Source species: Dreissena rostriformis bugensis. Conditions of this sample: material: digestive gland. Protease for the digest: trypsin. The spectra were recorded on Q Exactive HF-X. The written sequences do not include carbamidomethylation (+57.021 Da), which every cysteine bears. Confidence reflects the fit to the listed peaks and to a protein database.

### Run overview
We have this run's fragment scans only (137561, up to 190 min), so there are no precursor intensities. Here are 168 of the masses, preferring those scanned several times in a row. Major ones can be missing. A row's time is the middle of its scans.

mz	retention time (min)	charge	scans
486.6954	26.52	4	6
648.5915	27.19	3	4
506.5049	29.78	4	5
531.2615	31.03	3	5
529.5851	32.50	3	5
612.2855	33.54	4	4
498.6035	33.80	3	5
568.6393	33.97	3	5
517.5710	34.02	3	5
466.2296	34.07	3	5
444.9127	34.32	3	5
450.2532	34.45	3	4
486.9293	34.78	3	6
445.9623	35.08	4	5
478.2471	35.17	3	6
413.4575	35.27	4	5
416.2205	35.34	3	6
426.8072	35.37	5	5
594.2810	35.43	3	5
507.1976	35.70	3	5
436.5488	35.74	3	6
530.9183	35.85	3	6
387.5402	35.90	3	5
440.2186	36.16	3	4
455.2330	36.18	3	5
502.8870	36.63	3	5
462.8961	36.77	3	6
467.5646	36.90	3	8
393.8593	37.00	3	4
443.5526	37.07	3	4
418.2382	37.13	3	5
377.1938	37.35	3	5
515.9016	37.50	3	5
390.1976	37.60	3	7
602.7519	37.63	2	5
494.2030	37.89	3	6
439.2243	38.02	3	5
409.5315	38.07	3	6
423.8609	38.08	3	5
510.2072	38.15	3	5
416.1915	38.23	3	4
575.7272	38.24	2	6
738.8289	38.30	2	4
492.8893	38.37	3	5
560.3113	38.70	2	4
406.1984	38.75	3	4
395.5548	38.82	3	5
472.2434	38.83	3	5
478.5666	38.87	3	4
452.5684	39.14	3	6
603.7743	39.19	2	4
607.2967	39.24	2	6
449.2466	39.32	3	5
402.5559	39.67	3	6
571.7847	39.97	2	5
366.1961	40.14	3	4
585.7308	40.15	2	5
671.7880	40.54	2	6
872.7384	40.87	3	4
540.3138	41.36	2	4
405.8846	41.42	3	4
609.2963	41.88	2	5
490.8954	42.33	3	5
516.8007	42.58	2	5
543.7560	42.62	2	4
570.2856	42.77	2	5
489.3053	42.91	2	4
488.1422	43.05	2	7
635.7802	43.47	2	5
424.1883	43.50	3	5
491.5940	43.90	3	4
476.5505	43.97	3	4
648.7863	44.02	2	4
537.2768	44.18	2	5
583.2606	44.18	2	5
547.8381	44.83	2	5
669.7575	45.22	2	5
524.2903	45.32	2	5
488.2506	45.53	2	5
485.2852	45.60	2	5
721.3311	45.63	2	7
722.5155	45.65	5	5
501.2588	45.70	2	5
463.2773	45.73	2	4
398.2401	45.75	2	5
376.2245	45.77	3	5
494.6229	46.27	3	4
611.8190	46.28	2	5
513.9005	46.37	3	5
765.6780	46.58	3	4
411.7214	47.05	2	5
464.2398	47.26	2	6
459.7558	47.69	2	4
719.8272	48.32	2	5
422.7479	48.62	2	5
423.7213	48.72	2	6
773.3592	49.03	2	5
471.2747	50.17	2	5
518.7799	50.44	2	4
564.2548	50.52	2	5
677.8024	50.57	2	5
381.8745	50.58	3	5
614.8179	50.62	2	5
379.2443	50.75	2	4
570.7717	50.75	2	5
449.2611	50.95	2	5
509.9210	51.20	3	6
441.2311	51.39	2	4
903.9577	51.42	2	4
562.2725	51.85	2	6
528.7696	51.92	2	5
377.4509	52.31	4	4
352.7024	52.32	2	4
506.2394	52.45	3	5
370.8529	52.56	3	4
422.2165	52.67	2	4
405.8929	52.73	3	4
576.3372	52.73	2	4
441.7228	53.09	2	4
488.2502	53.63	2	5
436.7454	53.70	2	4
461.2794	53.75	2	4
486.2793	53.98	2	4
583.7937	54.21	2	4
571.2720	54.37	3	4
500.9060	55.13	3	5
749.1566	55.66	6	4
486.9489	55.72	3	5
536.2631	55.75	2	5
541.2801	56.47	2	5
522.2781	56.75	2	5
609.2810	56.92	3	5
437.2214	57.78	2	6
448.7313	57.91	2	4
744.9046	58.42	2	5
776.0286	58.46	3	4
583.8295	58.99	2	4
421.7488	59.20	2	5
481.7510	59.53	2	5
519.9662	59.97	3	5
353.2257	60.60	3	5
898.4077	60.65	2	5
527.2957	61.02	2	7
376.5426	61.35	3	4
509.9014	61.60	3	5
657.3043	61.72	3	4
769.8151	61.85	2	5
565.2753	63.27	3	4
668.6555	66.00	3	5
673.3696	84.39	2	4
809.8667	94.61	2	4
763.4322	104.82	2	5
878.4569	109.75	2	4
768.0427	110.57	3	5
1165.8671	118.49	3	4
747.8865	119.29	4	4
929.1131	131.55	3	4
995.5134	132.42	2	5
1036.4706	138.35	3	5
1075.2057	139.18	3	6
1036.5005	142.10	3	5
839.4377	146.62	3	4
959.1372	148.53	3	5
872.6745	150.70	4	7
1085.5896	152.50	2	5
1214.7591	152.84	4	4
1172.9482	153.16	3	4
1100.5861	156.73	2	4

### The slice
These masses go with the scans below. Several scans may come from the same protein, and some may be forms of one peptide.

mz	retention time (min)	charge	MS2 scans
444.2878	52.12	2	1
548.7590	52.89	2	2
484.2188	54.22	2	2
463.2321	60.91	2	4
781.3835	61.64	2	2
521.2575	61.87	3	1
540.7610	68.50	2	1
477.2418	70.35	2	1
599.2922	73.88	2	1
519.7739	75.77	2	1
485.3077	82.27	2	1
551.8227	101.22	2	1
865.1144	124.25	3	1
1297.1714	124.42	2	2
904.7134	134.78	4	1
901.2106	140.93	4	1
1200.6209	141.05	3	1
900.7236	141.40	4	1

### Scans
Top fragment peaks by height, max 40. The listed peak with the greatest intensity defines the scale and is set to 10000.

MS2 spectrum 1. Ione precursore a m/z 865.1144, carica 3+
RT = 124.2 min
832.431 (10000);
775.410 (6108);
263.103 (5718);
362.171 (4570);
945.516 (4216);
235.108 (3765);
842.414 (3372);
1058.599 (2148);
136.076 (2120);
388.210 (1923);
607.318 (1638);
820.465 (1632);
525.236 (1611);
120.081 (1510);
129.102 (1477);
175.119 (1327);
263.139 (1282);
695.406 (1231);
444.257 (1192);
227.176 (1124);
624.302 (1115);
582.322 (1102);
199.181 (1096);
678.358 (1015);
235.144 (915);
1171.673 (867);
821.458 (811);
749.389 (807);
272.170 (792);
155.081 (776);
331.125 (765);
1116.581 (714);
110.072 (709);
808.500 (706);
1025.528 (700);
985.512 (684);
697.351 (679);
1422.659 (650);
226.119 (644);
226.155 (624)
Shortlist:
- DFVYVSQDPKDQLLLGPAYAT[Formyl]PK (85%)
Fragment matches: 120.081 -> immonium F; 129.102 -> y1-H2O; 136.076 -> immonium Y; 155.081 -> int(GP); 199.181 -> int(LL-CO); 226.119 -> int(GPA); 226.155 -> y2-H2O; 227.176 -> int(LL); 235.108 -> a2; 235.144 -> int(VY-CO); 263.103 -> b2; 263.139 -> int(VY); 331.125 -> int(SQD); 362.171 -> b3; 388.210 -> y7²⁺; 444.257 -> y4; 525.236 -> b4; 607.318 -> y5; 624.302 -> b5; 678.358 -> y6; 775.410 -> y7; 820.465 -> y15²⁺; 832.431 -> y8; 945.516 -> y9; 985.512 -> y18²⁺; 1058.599 -> y10; 1116.581 -> y20²⁺; 1171.673 -> y11; 1422.659 -> b12

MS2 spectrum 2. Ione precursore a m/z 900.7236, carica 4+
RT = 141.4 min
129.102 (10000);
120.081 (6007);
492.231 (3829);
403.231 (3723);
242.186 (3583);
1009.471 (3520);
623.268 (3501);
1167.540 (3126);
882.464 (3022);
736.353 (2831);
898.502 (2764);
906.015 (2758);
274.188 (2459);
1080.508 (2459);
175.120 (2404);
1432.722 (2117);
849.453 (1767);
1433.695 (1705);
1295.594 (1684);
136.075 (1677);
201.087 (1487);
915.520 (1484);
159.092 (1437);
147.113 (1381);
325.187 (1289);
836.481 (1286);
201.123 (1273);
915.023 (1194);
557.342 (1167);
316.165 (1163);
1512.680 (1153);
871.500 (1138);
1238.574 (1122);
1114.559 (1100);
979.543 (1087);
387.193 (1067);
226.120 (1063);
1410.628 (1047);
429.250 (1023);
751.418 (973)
Shortlist:
- LKPAFIKPFGTITAANASFLTDGASACLLMSEEK (90%)
Fragment matches: 120.081 -> immonium F; 129.102 -> y1-H2O; 147.113 -> y1; 242.186 -> b2; 316.165 -> int(PAF); 387.193 -> y3-H2O; 429.250 -> int(PAFI); 492.231 -> y4; 557.342 -> b5; 623.268 -> y5; 736.353 -> y6; 871.500 -> b17²⁺; 906.015 -> b18-H2O²⁺; 915.023 -> b18²⁺; 915.520 -> b18²⁺ 13C; 979.543 -> b19-H2O²⁺; 1009.471 -> y8; 1080.508 -> y9; 1167.540 -> y10; 1238.574 -> y11; 1295.594 -> y12; 1410.628 -> y13

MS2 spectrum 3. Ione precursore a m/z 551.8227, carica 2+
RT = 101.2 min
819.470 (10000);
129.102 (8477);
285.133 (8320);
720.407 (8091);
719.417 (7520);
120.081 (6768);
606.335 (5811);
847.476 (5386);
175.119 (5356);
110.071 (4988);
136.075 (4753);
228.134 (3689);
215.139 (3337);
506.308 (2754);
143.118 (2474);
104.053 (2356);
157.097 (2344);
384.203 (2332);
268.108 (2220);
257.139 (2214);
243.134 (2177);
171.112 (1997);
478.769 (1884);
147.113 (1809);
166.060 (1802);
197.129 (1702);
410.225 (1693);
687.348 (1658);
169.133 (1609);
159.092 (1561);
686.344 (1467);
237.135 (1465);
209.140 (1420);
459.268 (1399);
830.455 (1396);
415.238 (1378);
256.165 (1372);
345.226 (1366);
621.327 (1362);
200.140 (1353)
Shortlist:
- GVVQLFNAVR (99%)
Fragment matches: 120.081 -> immonium F; 129.102 -> a2; 157.097 -> b2; 175.119 -> y1; 256.165 -> b3; 345.226 -> y3; 459.268 -> y4; 606.335 -> y5; 719.417 -> y6; 830.455 -> y7-NH3; 847.476 -> y7

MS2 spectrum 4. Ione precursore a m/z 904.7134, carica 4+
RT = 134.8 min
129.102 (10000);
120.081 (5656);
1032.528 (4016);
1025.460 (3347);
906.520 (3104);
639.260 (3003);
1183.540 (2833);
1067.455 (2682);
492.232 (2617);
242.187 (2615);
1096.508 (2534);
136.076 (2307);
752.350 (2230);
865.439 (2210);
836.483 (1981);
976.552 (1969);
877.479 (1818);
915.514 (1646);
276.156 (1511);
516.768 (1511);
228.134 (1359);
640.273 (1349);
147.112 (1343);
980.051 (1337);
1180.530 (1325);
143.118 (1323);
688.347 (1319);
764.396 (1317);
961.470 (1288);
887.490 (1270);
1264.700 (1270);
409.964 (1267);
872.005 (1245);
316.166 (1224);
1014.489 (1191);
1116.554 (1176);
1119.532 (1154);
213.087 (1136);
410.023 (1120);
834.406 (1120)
Relative to scan 2, the neutral mass is about 15.96 Da heavier. The peaks in common include that scan's b2, y1 and y4.
Shortlist:
- LKPAFIKPFGTITAANASFLTDGASACLLM[Oxidation]SEEK (90%)
Fragment matches: 120.081 -> immonium F; 129.102 -> y1-H2O; 147.112 -> y1; 242.187 -> b2; 276.156 -> y2; 316.166 -> int(PAF); 492.232 -> y4; 639.260 -> y5; 752.350 -> y6; 865.439 -> y7; 906.520 -> b18-NH3²⁺; 961.470 -> y8-CH4SO; 980.051 -> b19-NH3²⁺; 1025.460 -> y8; 1096.508 -> y9; 1119.532 -> y10-CH4SO; 1183.540 -> y10

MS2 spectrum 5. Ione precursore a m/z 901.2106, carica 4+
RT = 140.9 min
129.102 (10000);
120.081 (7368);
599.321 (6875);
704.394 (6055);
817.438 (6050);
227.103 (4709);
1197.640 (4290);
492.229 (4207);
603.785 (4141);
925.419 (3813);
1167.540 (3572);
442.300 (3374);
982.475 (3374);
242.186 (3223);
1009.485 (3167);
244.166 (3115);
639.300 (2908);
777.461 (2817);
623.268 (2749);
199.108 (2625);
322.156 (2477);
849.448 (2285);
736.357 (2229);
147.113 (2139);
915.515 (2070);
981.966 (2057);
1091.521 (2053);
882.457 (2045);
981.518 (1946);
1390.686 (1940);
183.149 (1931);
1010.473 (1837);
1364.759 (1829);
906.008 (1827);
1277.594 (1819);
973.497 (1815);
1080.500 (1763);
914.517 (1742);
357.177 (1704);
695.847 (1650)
Shortlist:
- LKPAFIKPFGTITAAN[Deamidated]ASFLTDGASACLLMSEEK with an M+1 precursor (90%)
Fragment matches: 120.081 -> immonium F; 129.102 -> y1-H2O; 147.113 -> y1; 242.186 -> b2; 492.229 -> y4; 623.268 -> y5; 639.300 -> y12-H2O²⁺; 736.357 -> y6; 849.448 -> y7; 915.515 -> b18²⁺; 1009.485 -> y8; 1080.500 -> y9; 1167.540 -> y10; 1277.594 -> y12-H2O

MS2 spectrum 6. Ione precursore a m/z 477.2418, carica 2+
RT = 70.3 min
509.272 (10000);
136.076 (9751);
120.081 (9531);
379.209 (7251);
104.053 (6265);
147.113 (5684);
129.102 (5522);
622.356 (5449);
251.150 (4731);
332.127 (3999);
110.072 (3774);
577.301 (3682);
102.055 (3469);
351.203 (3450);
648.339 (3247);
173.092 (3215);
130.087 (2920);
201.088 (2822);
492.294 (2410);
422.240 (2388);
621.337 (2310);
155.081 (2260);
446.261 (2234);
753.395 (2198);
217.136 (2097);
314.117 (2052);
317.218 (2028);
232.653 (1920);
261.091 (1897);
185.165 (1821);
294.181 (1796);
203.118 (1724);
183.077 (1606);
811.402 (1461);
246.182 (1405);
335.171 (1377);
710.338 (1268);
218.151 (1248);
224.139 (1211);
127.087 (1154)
Shortlist:
- EAMLSAGFK (99%)
Fragment matches: 102.055 -> a1; 104.053 -> immonium M; 120.081 -> immonium F; 129.102 -> y1-H2O; 130.087 -> y1-NH3; 147.113 -> y1; 173.092 -> a2; 183.077 -> b2-H2O; 201.088 -> b2; 294.181 -> y2; 314.117 -> b3-H2O; 332.127 -> b3; 351.203 -> y3; 422.240 -> y4; 509.272 -> y5; 622.356 -> y6; 753.395 -> y7
Likely co-fragmented peptide: IHQIEYAMEAVK (3+, m/z 477.92): 246.182 -> y2; 251.150 -> b2; 317.218 -> y3; 379.209 -> b3; 446.261 -> y4; 492.294 -> b4; 577.301 -> y5; 621.337 -> b5; 648.339 -> y6; 811.402 -> y7

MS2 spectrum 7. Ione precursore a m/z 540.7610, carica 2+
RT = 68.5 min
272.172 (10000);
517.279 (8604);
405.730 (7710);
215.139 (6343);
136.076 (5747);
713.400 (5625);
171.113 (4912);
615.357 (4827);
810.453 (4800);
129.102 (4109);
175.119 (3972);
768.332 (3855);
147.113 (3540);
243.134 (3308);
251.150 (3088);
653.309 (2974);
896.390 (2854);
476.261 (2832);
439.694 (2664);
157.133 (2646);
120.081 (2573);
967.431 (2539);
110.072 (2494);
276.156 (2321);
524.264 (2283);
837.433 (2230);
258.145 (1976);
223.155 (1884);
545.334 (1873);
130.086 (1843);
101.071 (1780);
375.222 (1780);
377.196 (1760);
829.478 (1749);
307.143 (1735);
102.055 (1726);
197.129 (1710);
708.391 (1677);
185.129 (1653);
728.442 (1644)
Shortlist:
- LAQDEFAMR (99%)
Fragment matches: 101.071 -> immonium Q; 102.055 -> immonium E; 120.081 -> immonium F; 157.133 -> a2; 175.119 -> y1; 185.129 -> b2; 377.196 -> y3; 439.694 -> y7-H2O²⁺; 524.264 -> y4; 653.309 -> y5; 768.332 -> y6; 896.390 -> y7; 967.431 -> y8

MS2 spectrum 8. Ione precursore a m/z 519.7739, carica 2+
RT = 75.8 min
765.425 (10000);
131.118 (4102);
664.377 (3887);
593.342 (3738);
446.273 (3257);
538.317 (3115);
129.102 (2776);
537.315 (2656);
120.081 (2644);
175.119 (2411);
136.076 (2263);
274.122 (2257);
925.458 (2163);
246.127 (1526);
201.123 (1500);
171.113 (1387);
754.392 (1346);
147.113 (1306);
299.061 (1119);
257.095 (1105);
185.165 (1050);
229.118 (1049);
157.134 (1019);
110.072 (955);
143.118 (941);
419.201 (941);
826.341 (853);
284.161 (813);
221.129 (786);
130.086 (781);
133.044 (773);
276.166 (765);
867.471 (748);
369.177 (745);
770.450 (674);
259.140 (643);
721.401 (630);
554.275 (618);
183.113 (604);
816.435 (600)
Shortlist:
- LCTAFGITR (99%)
Fragment matches: 120.081 -> immonium F; 133.044 -> immonium C(cam); 143.118 -> int(GI-CO); 171.113 -> int(GI); 175.119 -> y1; 246.127 -> a2; 259.140 -> y2-NH3; 274.122 -> b2; 276.166 -> y2; 446.273 -> y4; 593.342 -> y5; 664.377 -> y6; 765.425 -> y7; 925.458 -> y8

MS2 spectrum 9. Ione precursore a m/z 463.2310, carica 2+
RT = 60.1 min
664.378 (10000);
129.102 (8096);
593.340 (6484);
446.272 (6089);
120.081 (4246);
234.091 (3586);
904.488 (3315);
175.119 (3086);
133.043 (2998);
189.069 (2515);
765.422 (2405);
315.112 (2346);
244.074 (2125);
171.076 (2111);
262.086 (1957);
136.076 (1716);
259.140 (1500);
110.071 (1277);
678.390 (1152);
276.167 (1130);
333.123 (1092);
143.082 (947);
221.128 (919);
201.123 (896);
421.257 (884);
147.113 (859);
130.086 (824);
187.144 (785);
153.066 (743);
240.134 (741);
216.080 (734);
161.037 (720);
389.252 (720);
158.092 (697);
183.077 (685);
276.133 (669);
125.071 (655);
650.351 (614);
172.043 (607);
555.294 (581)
Relative to scan 8, the neutral mass is about 113.09 Da lighter. The peaks in common include that scan's y1, y2, y4, y5, y6 and y7.
Shortlist:
- CTAFGITR (99%)
Fragment matches: 120.081 -> immonium F; 133.043 -> a1; 158.092 -> y1-NH3; 175.119 -> y1; 234.091 -> a2; 244.074 -> b2-H2O; 259.140 -> y2-NH3; 262.086 -> b2; 276.133 -> int(AFG); 276.167 -> y2; 315.112 -> b3-H2O; 333.123 -> b3; 389.252 -> y3; 446.272 -> y4; 593.340 -> y5; 664.378 -> y6; 765.422 -> y7

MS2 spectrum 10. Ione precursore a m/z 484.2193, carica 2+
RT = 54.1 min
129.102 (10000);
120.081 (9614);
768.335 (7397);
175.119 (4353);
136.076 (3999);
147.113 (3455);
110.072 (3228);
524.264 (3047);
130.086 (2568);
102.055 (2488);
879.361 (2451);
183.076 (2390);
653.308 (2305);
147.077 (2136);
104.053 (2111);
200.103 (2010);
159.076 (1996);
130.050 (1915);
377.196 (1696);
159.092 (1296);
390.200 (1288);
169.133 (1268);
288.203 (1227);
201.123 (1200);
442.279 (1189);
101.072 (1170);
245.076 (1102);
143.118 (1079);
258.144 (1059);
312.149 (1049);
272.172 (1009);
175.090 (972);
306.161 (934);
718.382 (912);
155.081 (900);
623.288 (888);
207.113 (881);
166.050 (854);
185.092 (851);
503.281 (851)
Relative to scan 7, this peptide measures about 113.08 Da lighter. Shared peaks include that scan's y1, y3, y4, y5 and y6.
Shortlist:
- AQDEFAMR (99%)
Fragment matches: 101.072 -> immonium Q; 102.055 -> immonium E; 104.053 -> immonium M; 120.081 -> immonium F; 175.119 -> y1; 183.076 -> b2-NH3; 200.103 -> b2; 245.076 -> int(DE); 306.161 -> y2; 377.196 -> y3; 524.264 -> y4; 653.308 -> y5; 768.335 -> y6; 879.361 -> y7-NH3

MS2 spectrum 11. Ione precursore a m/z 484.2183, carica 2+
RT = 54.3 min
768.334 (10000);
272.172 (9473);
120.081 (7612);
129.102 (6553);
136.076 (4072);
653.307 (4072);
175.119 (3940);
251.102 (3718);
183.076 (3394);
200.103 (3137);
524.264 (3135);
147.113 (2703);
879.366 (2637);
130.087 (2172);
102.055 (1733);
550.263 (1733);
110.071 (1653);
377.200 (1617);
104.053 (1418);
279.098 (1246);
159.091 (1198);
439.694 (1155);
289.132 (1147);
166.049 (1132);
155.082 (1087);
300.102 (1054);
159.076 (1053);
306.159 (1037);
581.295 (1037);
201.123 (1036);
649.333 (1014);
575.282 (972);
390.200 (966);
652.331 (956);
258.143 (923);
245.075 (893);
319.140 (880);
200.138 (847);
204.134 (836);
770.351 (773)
The same precursor as scan 10 and at about the same time. The peaks in common include scan 10's b2, y1, y2, y3, y4, y5 and y6.
Shortlist:
- AQDEFAMR (99%)
Fragment matches: 102.055 -> immonium E; 104.053 -> immonium M; 120.081 -> immonium F; 175.119 -> y1; 183.076 -> b2-NH3; 200.103 -> b2; 245.075 -> int(DE); 289.132 -> y2-NH3; 306.159 -> y2; 377.200 -> y3; 439.694 -> y7-H2O²⁺; 524.264 -> y4; 653.307 -> y5; 768.334 -> y6; 879.366 -> y7-NH3

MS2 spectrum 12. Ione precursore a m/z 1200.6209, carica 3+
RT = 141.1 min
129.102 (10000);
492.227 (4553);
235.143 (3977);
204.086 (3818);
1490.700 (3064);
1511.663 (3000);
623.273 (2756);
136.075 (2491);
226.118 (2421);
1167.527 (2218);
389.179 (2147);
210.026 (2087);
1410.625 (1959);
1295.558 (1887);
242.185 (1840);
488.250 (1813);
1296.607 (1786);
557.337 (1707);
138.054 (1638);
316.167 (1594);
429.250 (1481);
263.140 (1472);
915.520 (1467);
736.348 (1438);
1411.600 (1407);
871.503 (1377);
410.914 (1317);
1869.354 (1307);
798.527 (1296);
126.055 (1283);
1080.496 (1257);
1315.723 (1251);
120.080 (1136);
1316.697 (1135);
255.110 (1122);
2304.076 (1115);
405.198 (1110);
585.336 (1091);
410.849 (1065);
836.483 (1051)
Same neutral mass as scan 2, at another charge and at about the same time. Recurring here: that scan's b5, b17²⁺, y4, y5, y6, y9, y10 and y13.
Shortlist:
- LKPAFIKPFGTITAANASFLTDGASACLLMSEEK (90%)
Fragment matches: 120.080 -> immonium F; 129.102 -> y1-H2O; 242.185 -> b2; 316.167 -> int(PAF); 405.198 -> y3; 429.250 -> int(PAFI); 492.227 -> y4; 557.337 -> b5; 623.273 -> y5; 736.348 -> y6; 798.527 -> b7; 871.503 -> b17²⁺; 1080.496 -> y9; 1167.527 -> y10; 1410.625 -> y13; 1511.663 -> y14

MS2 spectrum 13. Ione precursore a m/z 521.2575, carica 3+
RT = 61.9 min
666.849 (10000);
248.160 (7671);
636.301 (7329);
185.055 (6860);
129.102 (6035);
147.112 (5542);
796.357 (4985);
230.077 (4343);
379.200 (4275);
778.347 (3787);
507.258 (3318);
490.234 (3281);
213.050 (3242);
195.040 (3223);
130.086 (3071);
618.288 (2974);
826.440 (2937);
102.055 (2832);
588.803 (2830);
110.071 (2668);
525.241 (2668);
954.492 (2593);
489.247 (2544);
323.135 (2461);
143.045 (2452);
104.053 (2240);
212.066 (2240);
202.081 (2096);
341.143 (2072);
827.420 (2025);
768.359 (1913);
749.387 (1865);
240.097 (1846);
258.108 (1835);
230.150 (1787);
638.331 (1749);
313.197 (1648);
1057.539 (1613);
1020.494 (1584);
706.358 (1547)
Shortlist: no confident match

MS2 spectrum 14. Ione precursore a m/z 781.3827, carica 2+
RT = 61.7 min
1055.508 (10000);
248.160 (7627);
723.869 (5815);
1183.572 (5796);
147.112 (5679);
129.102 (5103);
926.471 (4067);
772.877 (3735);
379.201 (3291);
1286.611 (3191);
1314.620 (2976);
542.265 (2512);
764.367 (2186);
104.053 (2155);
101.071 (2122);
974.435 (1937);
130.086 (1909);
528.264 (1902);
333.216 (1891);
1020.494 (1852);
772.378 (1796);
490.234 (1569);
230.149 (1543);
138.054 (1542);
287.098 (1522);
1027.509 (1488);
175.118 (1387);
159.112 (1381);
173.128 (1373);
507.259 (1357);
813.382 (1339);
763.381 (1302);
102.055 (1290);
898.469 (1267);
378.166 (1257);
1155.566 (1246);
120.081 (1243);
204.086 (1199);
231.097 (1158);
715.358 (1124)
Shortlist: none found

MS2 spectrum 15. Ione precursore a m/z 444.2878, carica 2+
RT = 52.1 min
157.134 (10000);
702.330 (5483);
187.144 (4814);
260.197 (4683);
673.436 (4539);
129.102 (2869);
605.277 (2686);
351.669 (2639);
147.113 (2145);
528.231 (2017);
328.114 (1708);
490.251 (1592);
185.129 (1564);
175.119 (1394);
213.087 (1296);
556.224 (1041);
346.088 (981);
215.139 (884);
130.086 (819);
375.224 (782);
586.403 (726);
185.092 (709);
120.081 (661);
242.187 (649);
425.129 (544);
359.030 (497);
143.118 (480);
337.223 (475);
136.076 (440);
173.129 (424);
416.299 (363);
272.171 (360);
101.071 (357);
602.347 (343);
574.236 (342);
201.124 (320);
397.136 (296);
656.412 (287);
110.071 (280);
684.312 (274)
Shortlist:
- TLSGLIKR (50%)
- TLSGLLKR (50%)
Fragment matches under the best match: 175.119 -> y1; 187.144 -> a2; 215.139 -> b2; 337.223 -> y6²⁺; 416.299 -> y3; 586.403 -> y5; 656.412 -> y6-NH3; 673.436 -> y6

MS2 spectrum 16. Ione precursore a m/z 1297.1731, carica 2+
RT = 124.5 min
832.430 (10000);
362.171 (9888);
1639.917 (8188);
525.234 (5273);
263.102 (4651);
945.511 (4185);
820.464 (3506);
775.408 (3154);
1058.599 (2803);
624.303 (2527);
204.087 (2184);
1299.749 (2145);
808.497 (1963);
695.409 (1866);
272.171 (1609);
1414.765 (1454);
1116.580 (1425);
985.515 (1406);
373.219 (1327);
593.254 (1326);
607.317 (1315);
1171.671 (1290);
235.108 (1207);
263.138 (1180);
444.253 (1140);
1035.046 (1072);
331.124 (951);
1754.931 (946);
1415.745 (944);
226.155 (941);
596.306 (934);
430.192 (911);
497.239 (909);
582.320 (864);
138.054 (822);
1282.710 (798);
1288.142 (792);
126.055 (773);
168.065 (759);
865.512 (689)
Same neutral mass as scan 1, in a different charge state and at about the same time. Shared peaks include that scan's y7, y8, y9, y10, y11, y15²⁺, y18²⁺ and y20²⁺.
Shortlist:
- DFVYVSQDPKDQLLLGPAYAT[Formyl]PK (85%)
Fragment matches: 226.155 -> y2-H2O; 235.108 -> a2; 263.102 -> b2; 331.124 -> int(SQD); 362.171 -> b3; 430.192 -> int(VSQD); 444.253 -> y4; 497.239 -> a4; 525.234 -> b4; 607.317 -> y5; 624.303 -> b5; 695.409 -> int(PKDQLL); 775.408 -> y7; 820.464 -> y15²⁺; 832.430 -> y8; 945.511 -> y9; 985.515 -> y18²⁺; 1035.046 -> y19²⁺; 1058.599 -> y10; 1116.580 -> y20²⁺; 1171.671 -> y11; 1282.710 -> y12-NH3; 1288.142 -> parent-H2O²⁺; 1299.749 -> y12; 1414.765 -> y13; 1639.917 -> y15; 1754.931 -> y16

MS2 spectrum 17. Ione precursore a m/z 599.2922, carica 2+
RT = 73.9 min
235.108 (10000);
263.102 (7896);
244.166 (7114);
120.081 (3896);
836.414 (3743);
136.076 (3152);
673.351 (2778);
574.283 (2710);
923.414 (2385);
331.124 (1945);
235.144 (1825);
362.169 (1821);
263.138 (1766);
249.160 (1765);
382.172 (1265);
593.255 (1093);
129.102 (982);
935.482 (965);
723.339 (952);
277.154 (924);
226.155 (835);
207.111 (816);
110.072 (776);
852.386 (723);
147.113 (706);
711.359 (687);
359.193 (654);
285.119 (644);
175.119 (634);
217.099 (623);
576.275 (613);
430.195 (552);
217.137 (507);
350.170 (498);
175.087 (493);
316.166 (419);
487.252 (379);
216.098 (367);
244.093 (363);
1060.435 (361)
Shortlist:
- DFVYVSQDPK (99%)
Fragment matches: 120.081 -> immonium F; 129.102 -> y1-H2O; 136.076 -> immonium Y; 147.113 -> y1; 216.098 -> int(SQ); 226.155 -> y2-H2O; 235.108 -> a2; 235.144 -> int(VY-CO); 244.093 -> int(QD); 244.166 -> y2; 263.102 -> b2; 263.138 -> int(VY); 331.124 -> int(SQD); 350.170 -> int(YVS); 359.193 -> y3; 362.169 -> b3; 430.195 -> int(VSQD); 487.252 -> y4; 574.283 -> y5; 673.351 -> y6; 836.414 -> y7; 935.482 -> y8

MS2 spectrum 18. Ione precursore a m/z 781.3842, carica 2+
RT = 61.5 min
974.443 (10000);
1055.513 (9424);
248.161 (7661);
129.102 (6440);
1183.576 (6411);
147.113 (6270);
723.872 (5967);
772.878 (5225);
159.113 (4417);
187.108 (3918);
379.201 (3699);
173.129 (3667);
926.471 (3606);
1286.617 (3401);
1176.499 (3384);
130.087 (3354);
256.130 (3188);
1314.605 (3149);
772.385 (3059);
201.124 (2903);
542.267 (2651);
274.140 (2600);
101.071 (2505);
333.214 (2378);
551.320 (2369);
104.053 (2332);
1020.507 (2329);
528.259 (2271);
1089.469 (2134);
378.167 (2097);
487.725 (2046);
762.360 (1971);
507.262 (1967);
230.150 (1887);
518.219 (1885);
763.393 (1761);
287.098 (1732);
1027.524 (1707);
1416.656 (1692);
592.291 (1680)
Shortlist: not identified

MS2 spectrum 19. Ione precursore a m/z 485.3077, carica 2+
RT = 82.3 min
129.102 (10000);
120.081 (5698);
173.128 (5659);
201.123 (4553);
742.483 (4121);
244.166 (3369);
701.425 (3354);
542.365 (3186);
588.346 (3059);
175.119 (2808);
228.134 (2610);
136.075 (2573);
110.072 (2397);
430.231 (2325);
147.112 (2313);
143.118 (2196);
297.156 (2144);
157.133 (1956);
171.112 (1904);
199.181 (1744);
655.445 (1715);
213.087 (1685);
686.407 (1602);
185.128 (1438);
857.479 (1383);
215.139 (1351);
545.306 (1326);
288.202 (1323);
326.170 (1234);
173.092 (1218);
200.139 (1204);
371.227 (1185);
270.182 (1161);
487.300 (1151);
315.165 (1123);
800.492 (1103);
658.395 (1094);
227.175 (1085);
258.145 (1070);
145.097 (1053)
Shortlist:
- [Carbamyl]-ALSLGLKPK (80%)
Fragment matches: 129.102 -> y1-H2O; 147.112 -> y1; 200.139 -> a2; 228.134 -> b2; 244.166 -> y2; 258.145 -> int(SLG); 297.156 -> b3-H2O; 315.165 -> b3; 371.227 -> int(LSLG); 542.365 -> y5; 655.445 -> y6; 742.483 -> y7

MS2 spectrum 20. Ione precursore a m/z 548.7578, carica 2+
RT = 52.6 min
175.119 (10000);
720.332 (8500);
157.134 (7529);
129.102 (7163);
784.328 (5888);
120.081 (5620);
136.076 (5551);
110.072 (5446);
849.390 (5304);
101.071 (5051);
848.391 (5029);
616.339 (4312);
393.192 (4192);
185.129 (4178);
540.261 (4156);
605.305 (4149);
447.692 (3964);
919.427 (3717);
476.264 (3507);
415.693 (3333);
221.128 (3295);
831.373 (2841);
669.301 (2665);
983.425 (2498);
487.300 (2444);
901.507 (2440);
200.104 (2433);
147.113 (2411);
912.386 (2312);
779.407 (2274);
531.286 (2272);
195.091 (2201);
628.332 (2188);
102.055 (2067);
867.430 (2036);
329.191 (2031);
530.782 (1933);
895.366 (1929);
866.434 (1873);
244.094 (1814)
Relative to scan 7, this peptide measures about 15.99 Da heavier. Recurring here: that scan's b2 and y1. Shifted by that mass: that scan's y3 to 393.192, y4 to 540.261, y5 to 669.301, y6 to 784.328, y7 to 912.386.
Shortlist:
- LAQDEFAM[Oxidation]R (99%)
Fragment matches: 101.071 -> immonium Q; 102.055 -> immonium E; 120.081 -> immonium F; 157.134 -> a2; 175.119 -> y1; 185.129 -> b2; 329.191 -> y3-CH4SO; 393.192 -> y3; 447.692 -> y7-H2O²⁺; 476.264 -> y4-CH4SO; 540.261 -> y4; 605.305 -> y5-CH4SO; 669.301 -> y5; 720.332 -> y6-CH4SO; 784.328 -> y6; 848.391 -> y7-CH4SO; 849.390 -> y7-CH4SO 13C; 895.366 -> y7-NH3; 912.386 -> y7; 919.427 -> y8-CH4SO; 983.425 -> y8

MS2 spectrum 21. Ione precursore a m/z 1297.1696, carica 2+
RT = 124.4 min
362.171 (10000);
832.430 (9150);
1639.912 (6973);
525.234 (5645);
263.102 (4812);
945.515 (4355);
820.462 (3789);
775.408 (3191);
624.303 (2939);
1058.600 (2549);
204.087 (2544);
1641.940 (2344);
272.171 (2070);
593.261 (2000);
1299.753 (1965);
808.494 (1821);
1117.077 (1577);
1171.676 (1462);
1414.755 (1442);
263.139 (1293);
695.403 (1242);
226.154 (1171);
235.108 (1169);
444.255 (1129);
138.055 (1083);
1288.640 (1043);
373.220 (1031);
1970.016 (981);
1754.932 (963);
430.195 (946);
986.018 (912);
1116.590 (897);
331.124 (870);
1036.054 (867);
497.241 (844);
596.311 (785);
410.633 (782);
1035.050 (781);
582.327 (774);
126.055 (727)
The same neutral mass as scan 1, in a different charge state and at about the same time. The peaks in common include scan 1's b5, y7, y8, y9, y10, y11, y15²⁺ and y20²⁺.
Shortlist:
- DFVYVSQDPKDQLLLGPAYAT[Formyl]PK (85%)
Fragment matches: 226.154 -> y2-H2O; 235.108 -> a2; 263.102 -> b2; 263.139 -> int(VY); 331.124 -> int(SQD); 362.171 -> b3; 430.195 -> int(VSQD); 497.241 -> a4; 525.234 -> b4; 582.327 -> int(PKDQL); 596.311 -> a5; 624.303 -> b5; 775.408 -> y7; 820.462 -> y15²⁺; 832.430 -> y8; 945.515 -> y9; 1035.050 -> y19²⁺; 1058.600 -> y10; 1116.590 -> y20²⁺; 1171.676 -> y11; 1288.640 -> parent-NH3²⁺; 1299.753 -> y12; 1414.755 -> y13; 1639.912 -> y15; 1754.932 -> y16; 1970.016 -> y18

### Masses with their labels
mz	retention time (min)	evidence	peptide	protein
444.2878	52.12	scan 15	TLSGLIKR (I or L uncertain)	Trifunctional enzyme subunit beta, mitochondrial (A0A9D3Y8A4)
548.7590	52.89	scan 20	LAQDEFAM[Oxidation]R	Trifunctional enzyme subunit beta, mitochondrial (A0A9D3Y8A4)
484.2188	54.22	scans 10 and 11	AQDEFAMR	Trifunctional enzyme subunit beta, mitochondrial (A0A9D3Y8A4)
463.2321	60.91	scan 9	CTAFGITR	Trifunctional enzyme subunit beta, mitochondrial (A0A9D3Y8A4)
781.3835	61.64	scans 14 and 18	unassigned	-
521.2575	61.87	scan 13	unassigned	-
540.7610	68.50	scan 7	LAQDEFAMR	Trifunctional enzyme subunit beta, mitochondrial (A0A9D3Y8A4)
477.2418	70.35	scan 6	EAMLSAGFK	Trifunctional enzyme subunit beta, mitochondrial (A0A9D3Y8A4)
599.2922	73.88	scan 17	DFVYVSQDPK	Trifunctional enzyme subunit beta, mitochondrial (A0A9D3Y8A4)
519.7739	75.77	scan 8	LCTAFGITR	Trifunctional enzyme subunit beta, mitochondrial (A0A9D3Y8A4)
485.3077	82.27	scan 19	[Carbamyl]-ALSLGLKPK (uncertain)	Trifunctional enzyme subunit beta, mitochondrial (A0A9D3Y8A4), if the peptide is right
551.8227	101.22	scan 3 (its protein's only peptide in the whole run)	GVVQLFNAVR	RRP15-like protein (A0A9D4LAV5) (rests on one peptide)
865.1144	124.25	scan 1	DFVYVSQDPKDQLLLGPAYAT[Formyl]PK	Trifunctional enzyme subunit beta, mitochondrial (A0A9D3Y8A4)
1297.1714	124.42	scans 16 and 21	DFVYVSQDPKDQLLLGPAYAT[Formyl]PK	Trifunctional enzyme subunit beta, mitochondrial (A0A9D3Y8A4)
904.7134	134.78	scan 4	LKPAFIKPFGTITAANASFLTDGASACLLM[Oxidation]SEEK	Trifunctional enzyme subunit beta, mitochondrial (A0A9D3Y8A4)
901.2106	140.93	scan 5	LKPAFIKPFGTITAAN[Deamidated]ASFLTDGASACLLMSEEK with an M+1 precursor	Trifunctional enzyme subunit beta, mitochondrial (A0A9D3Y8A4)
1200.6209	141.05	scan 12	LKPAFIKPFGTITAANASFLTDGASACLLMSEEK	Trifunctional enzyme subunit beta, mitochondrial (A0A9D3Y8A4)
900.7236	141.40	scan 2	LKPAFIKPFGTITAANASFLTDGASACLLMSEEK	Trifunctional enzyme subunit beta, mitochondrial (A0A9D3Y8A4)

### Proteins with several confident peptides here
- Scans 1, 2, 4, 5, 6, 7, 8, 9, 10, 11, 12, 15, 16, 17, 20 and 21: 9 peptides of Trifunctional enzyme subunit beta, mitochondrial (DPMN_081058, A0A9D3Y8A4, Dreissena polymorpha). These scans cover residues 76-83, 111-119, 224-241, 287-320 and 334-356 of its 403 residues. Scan 19 may belong here too.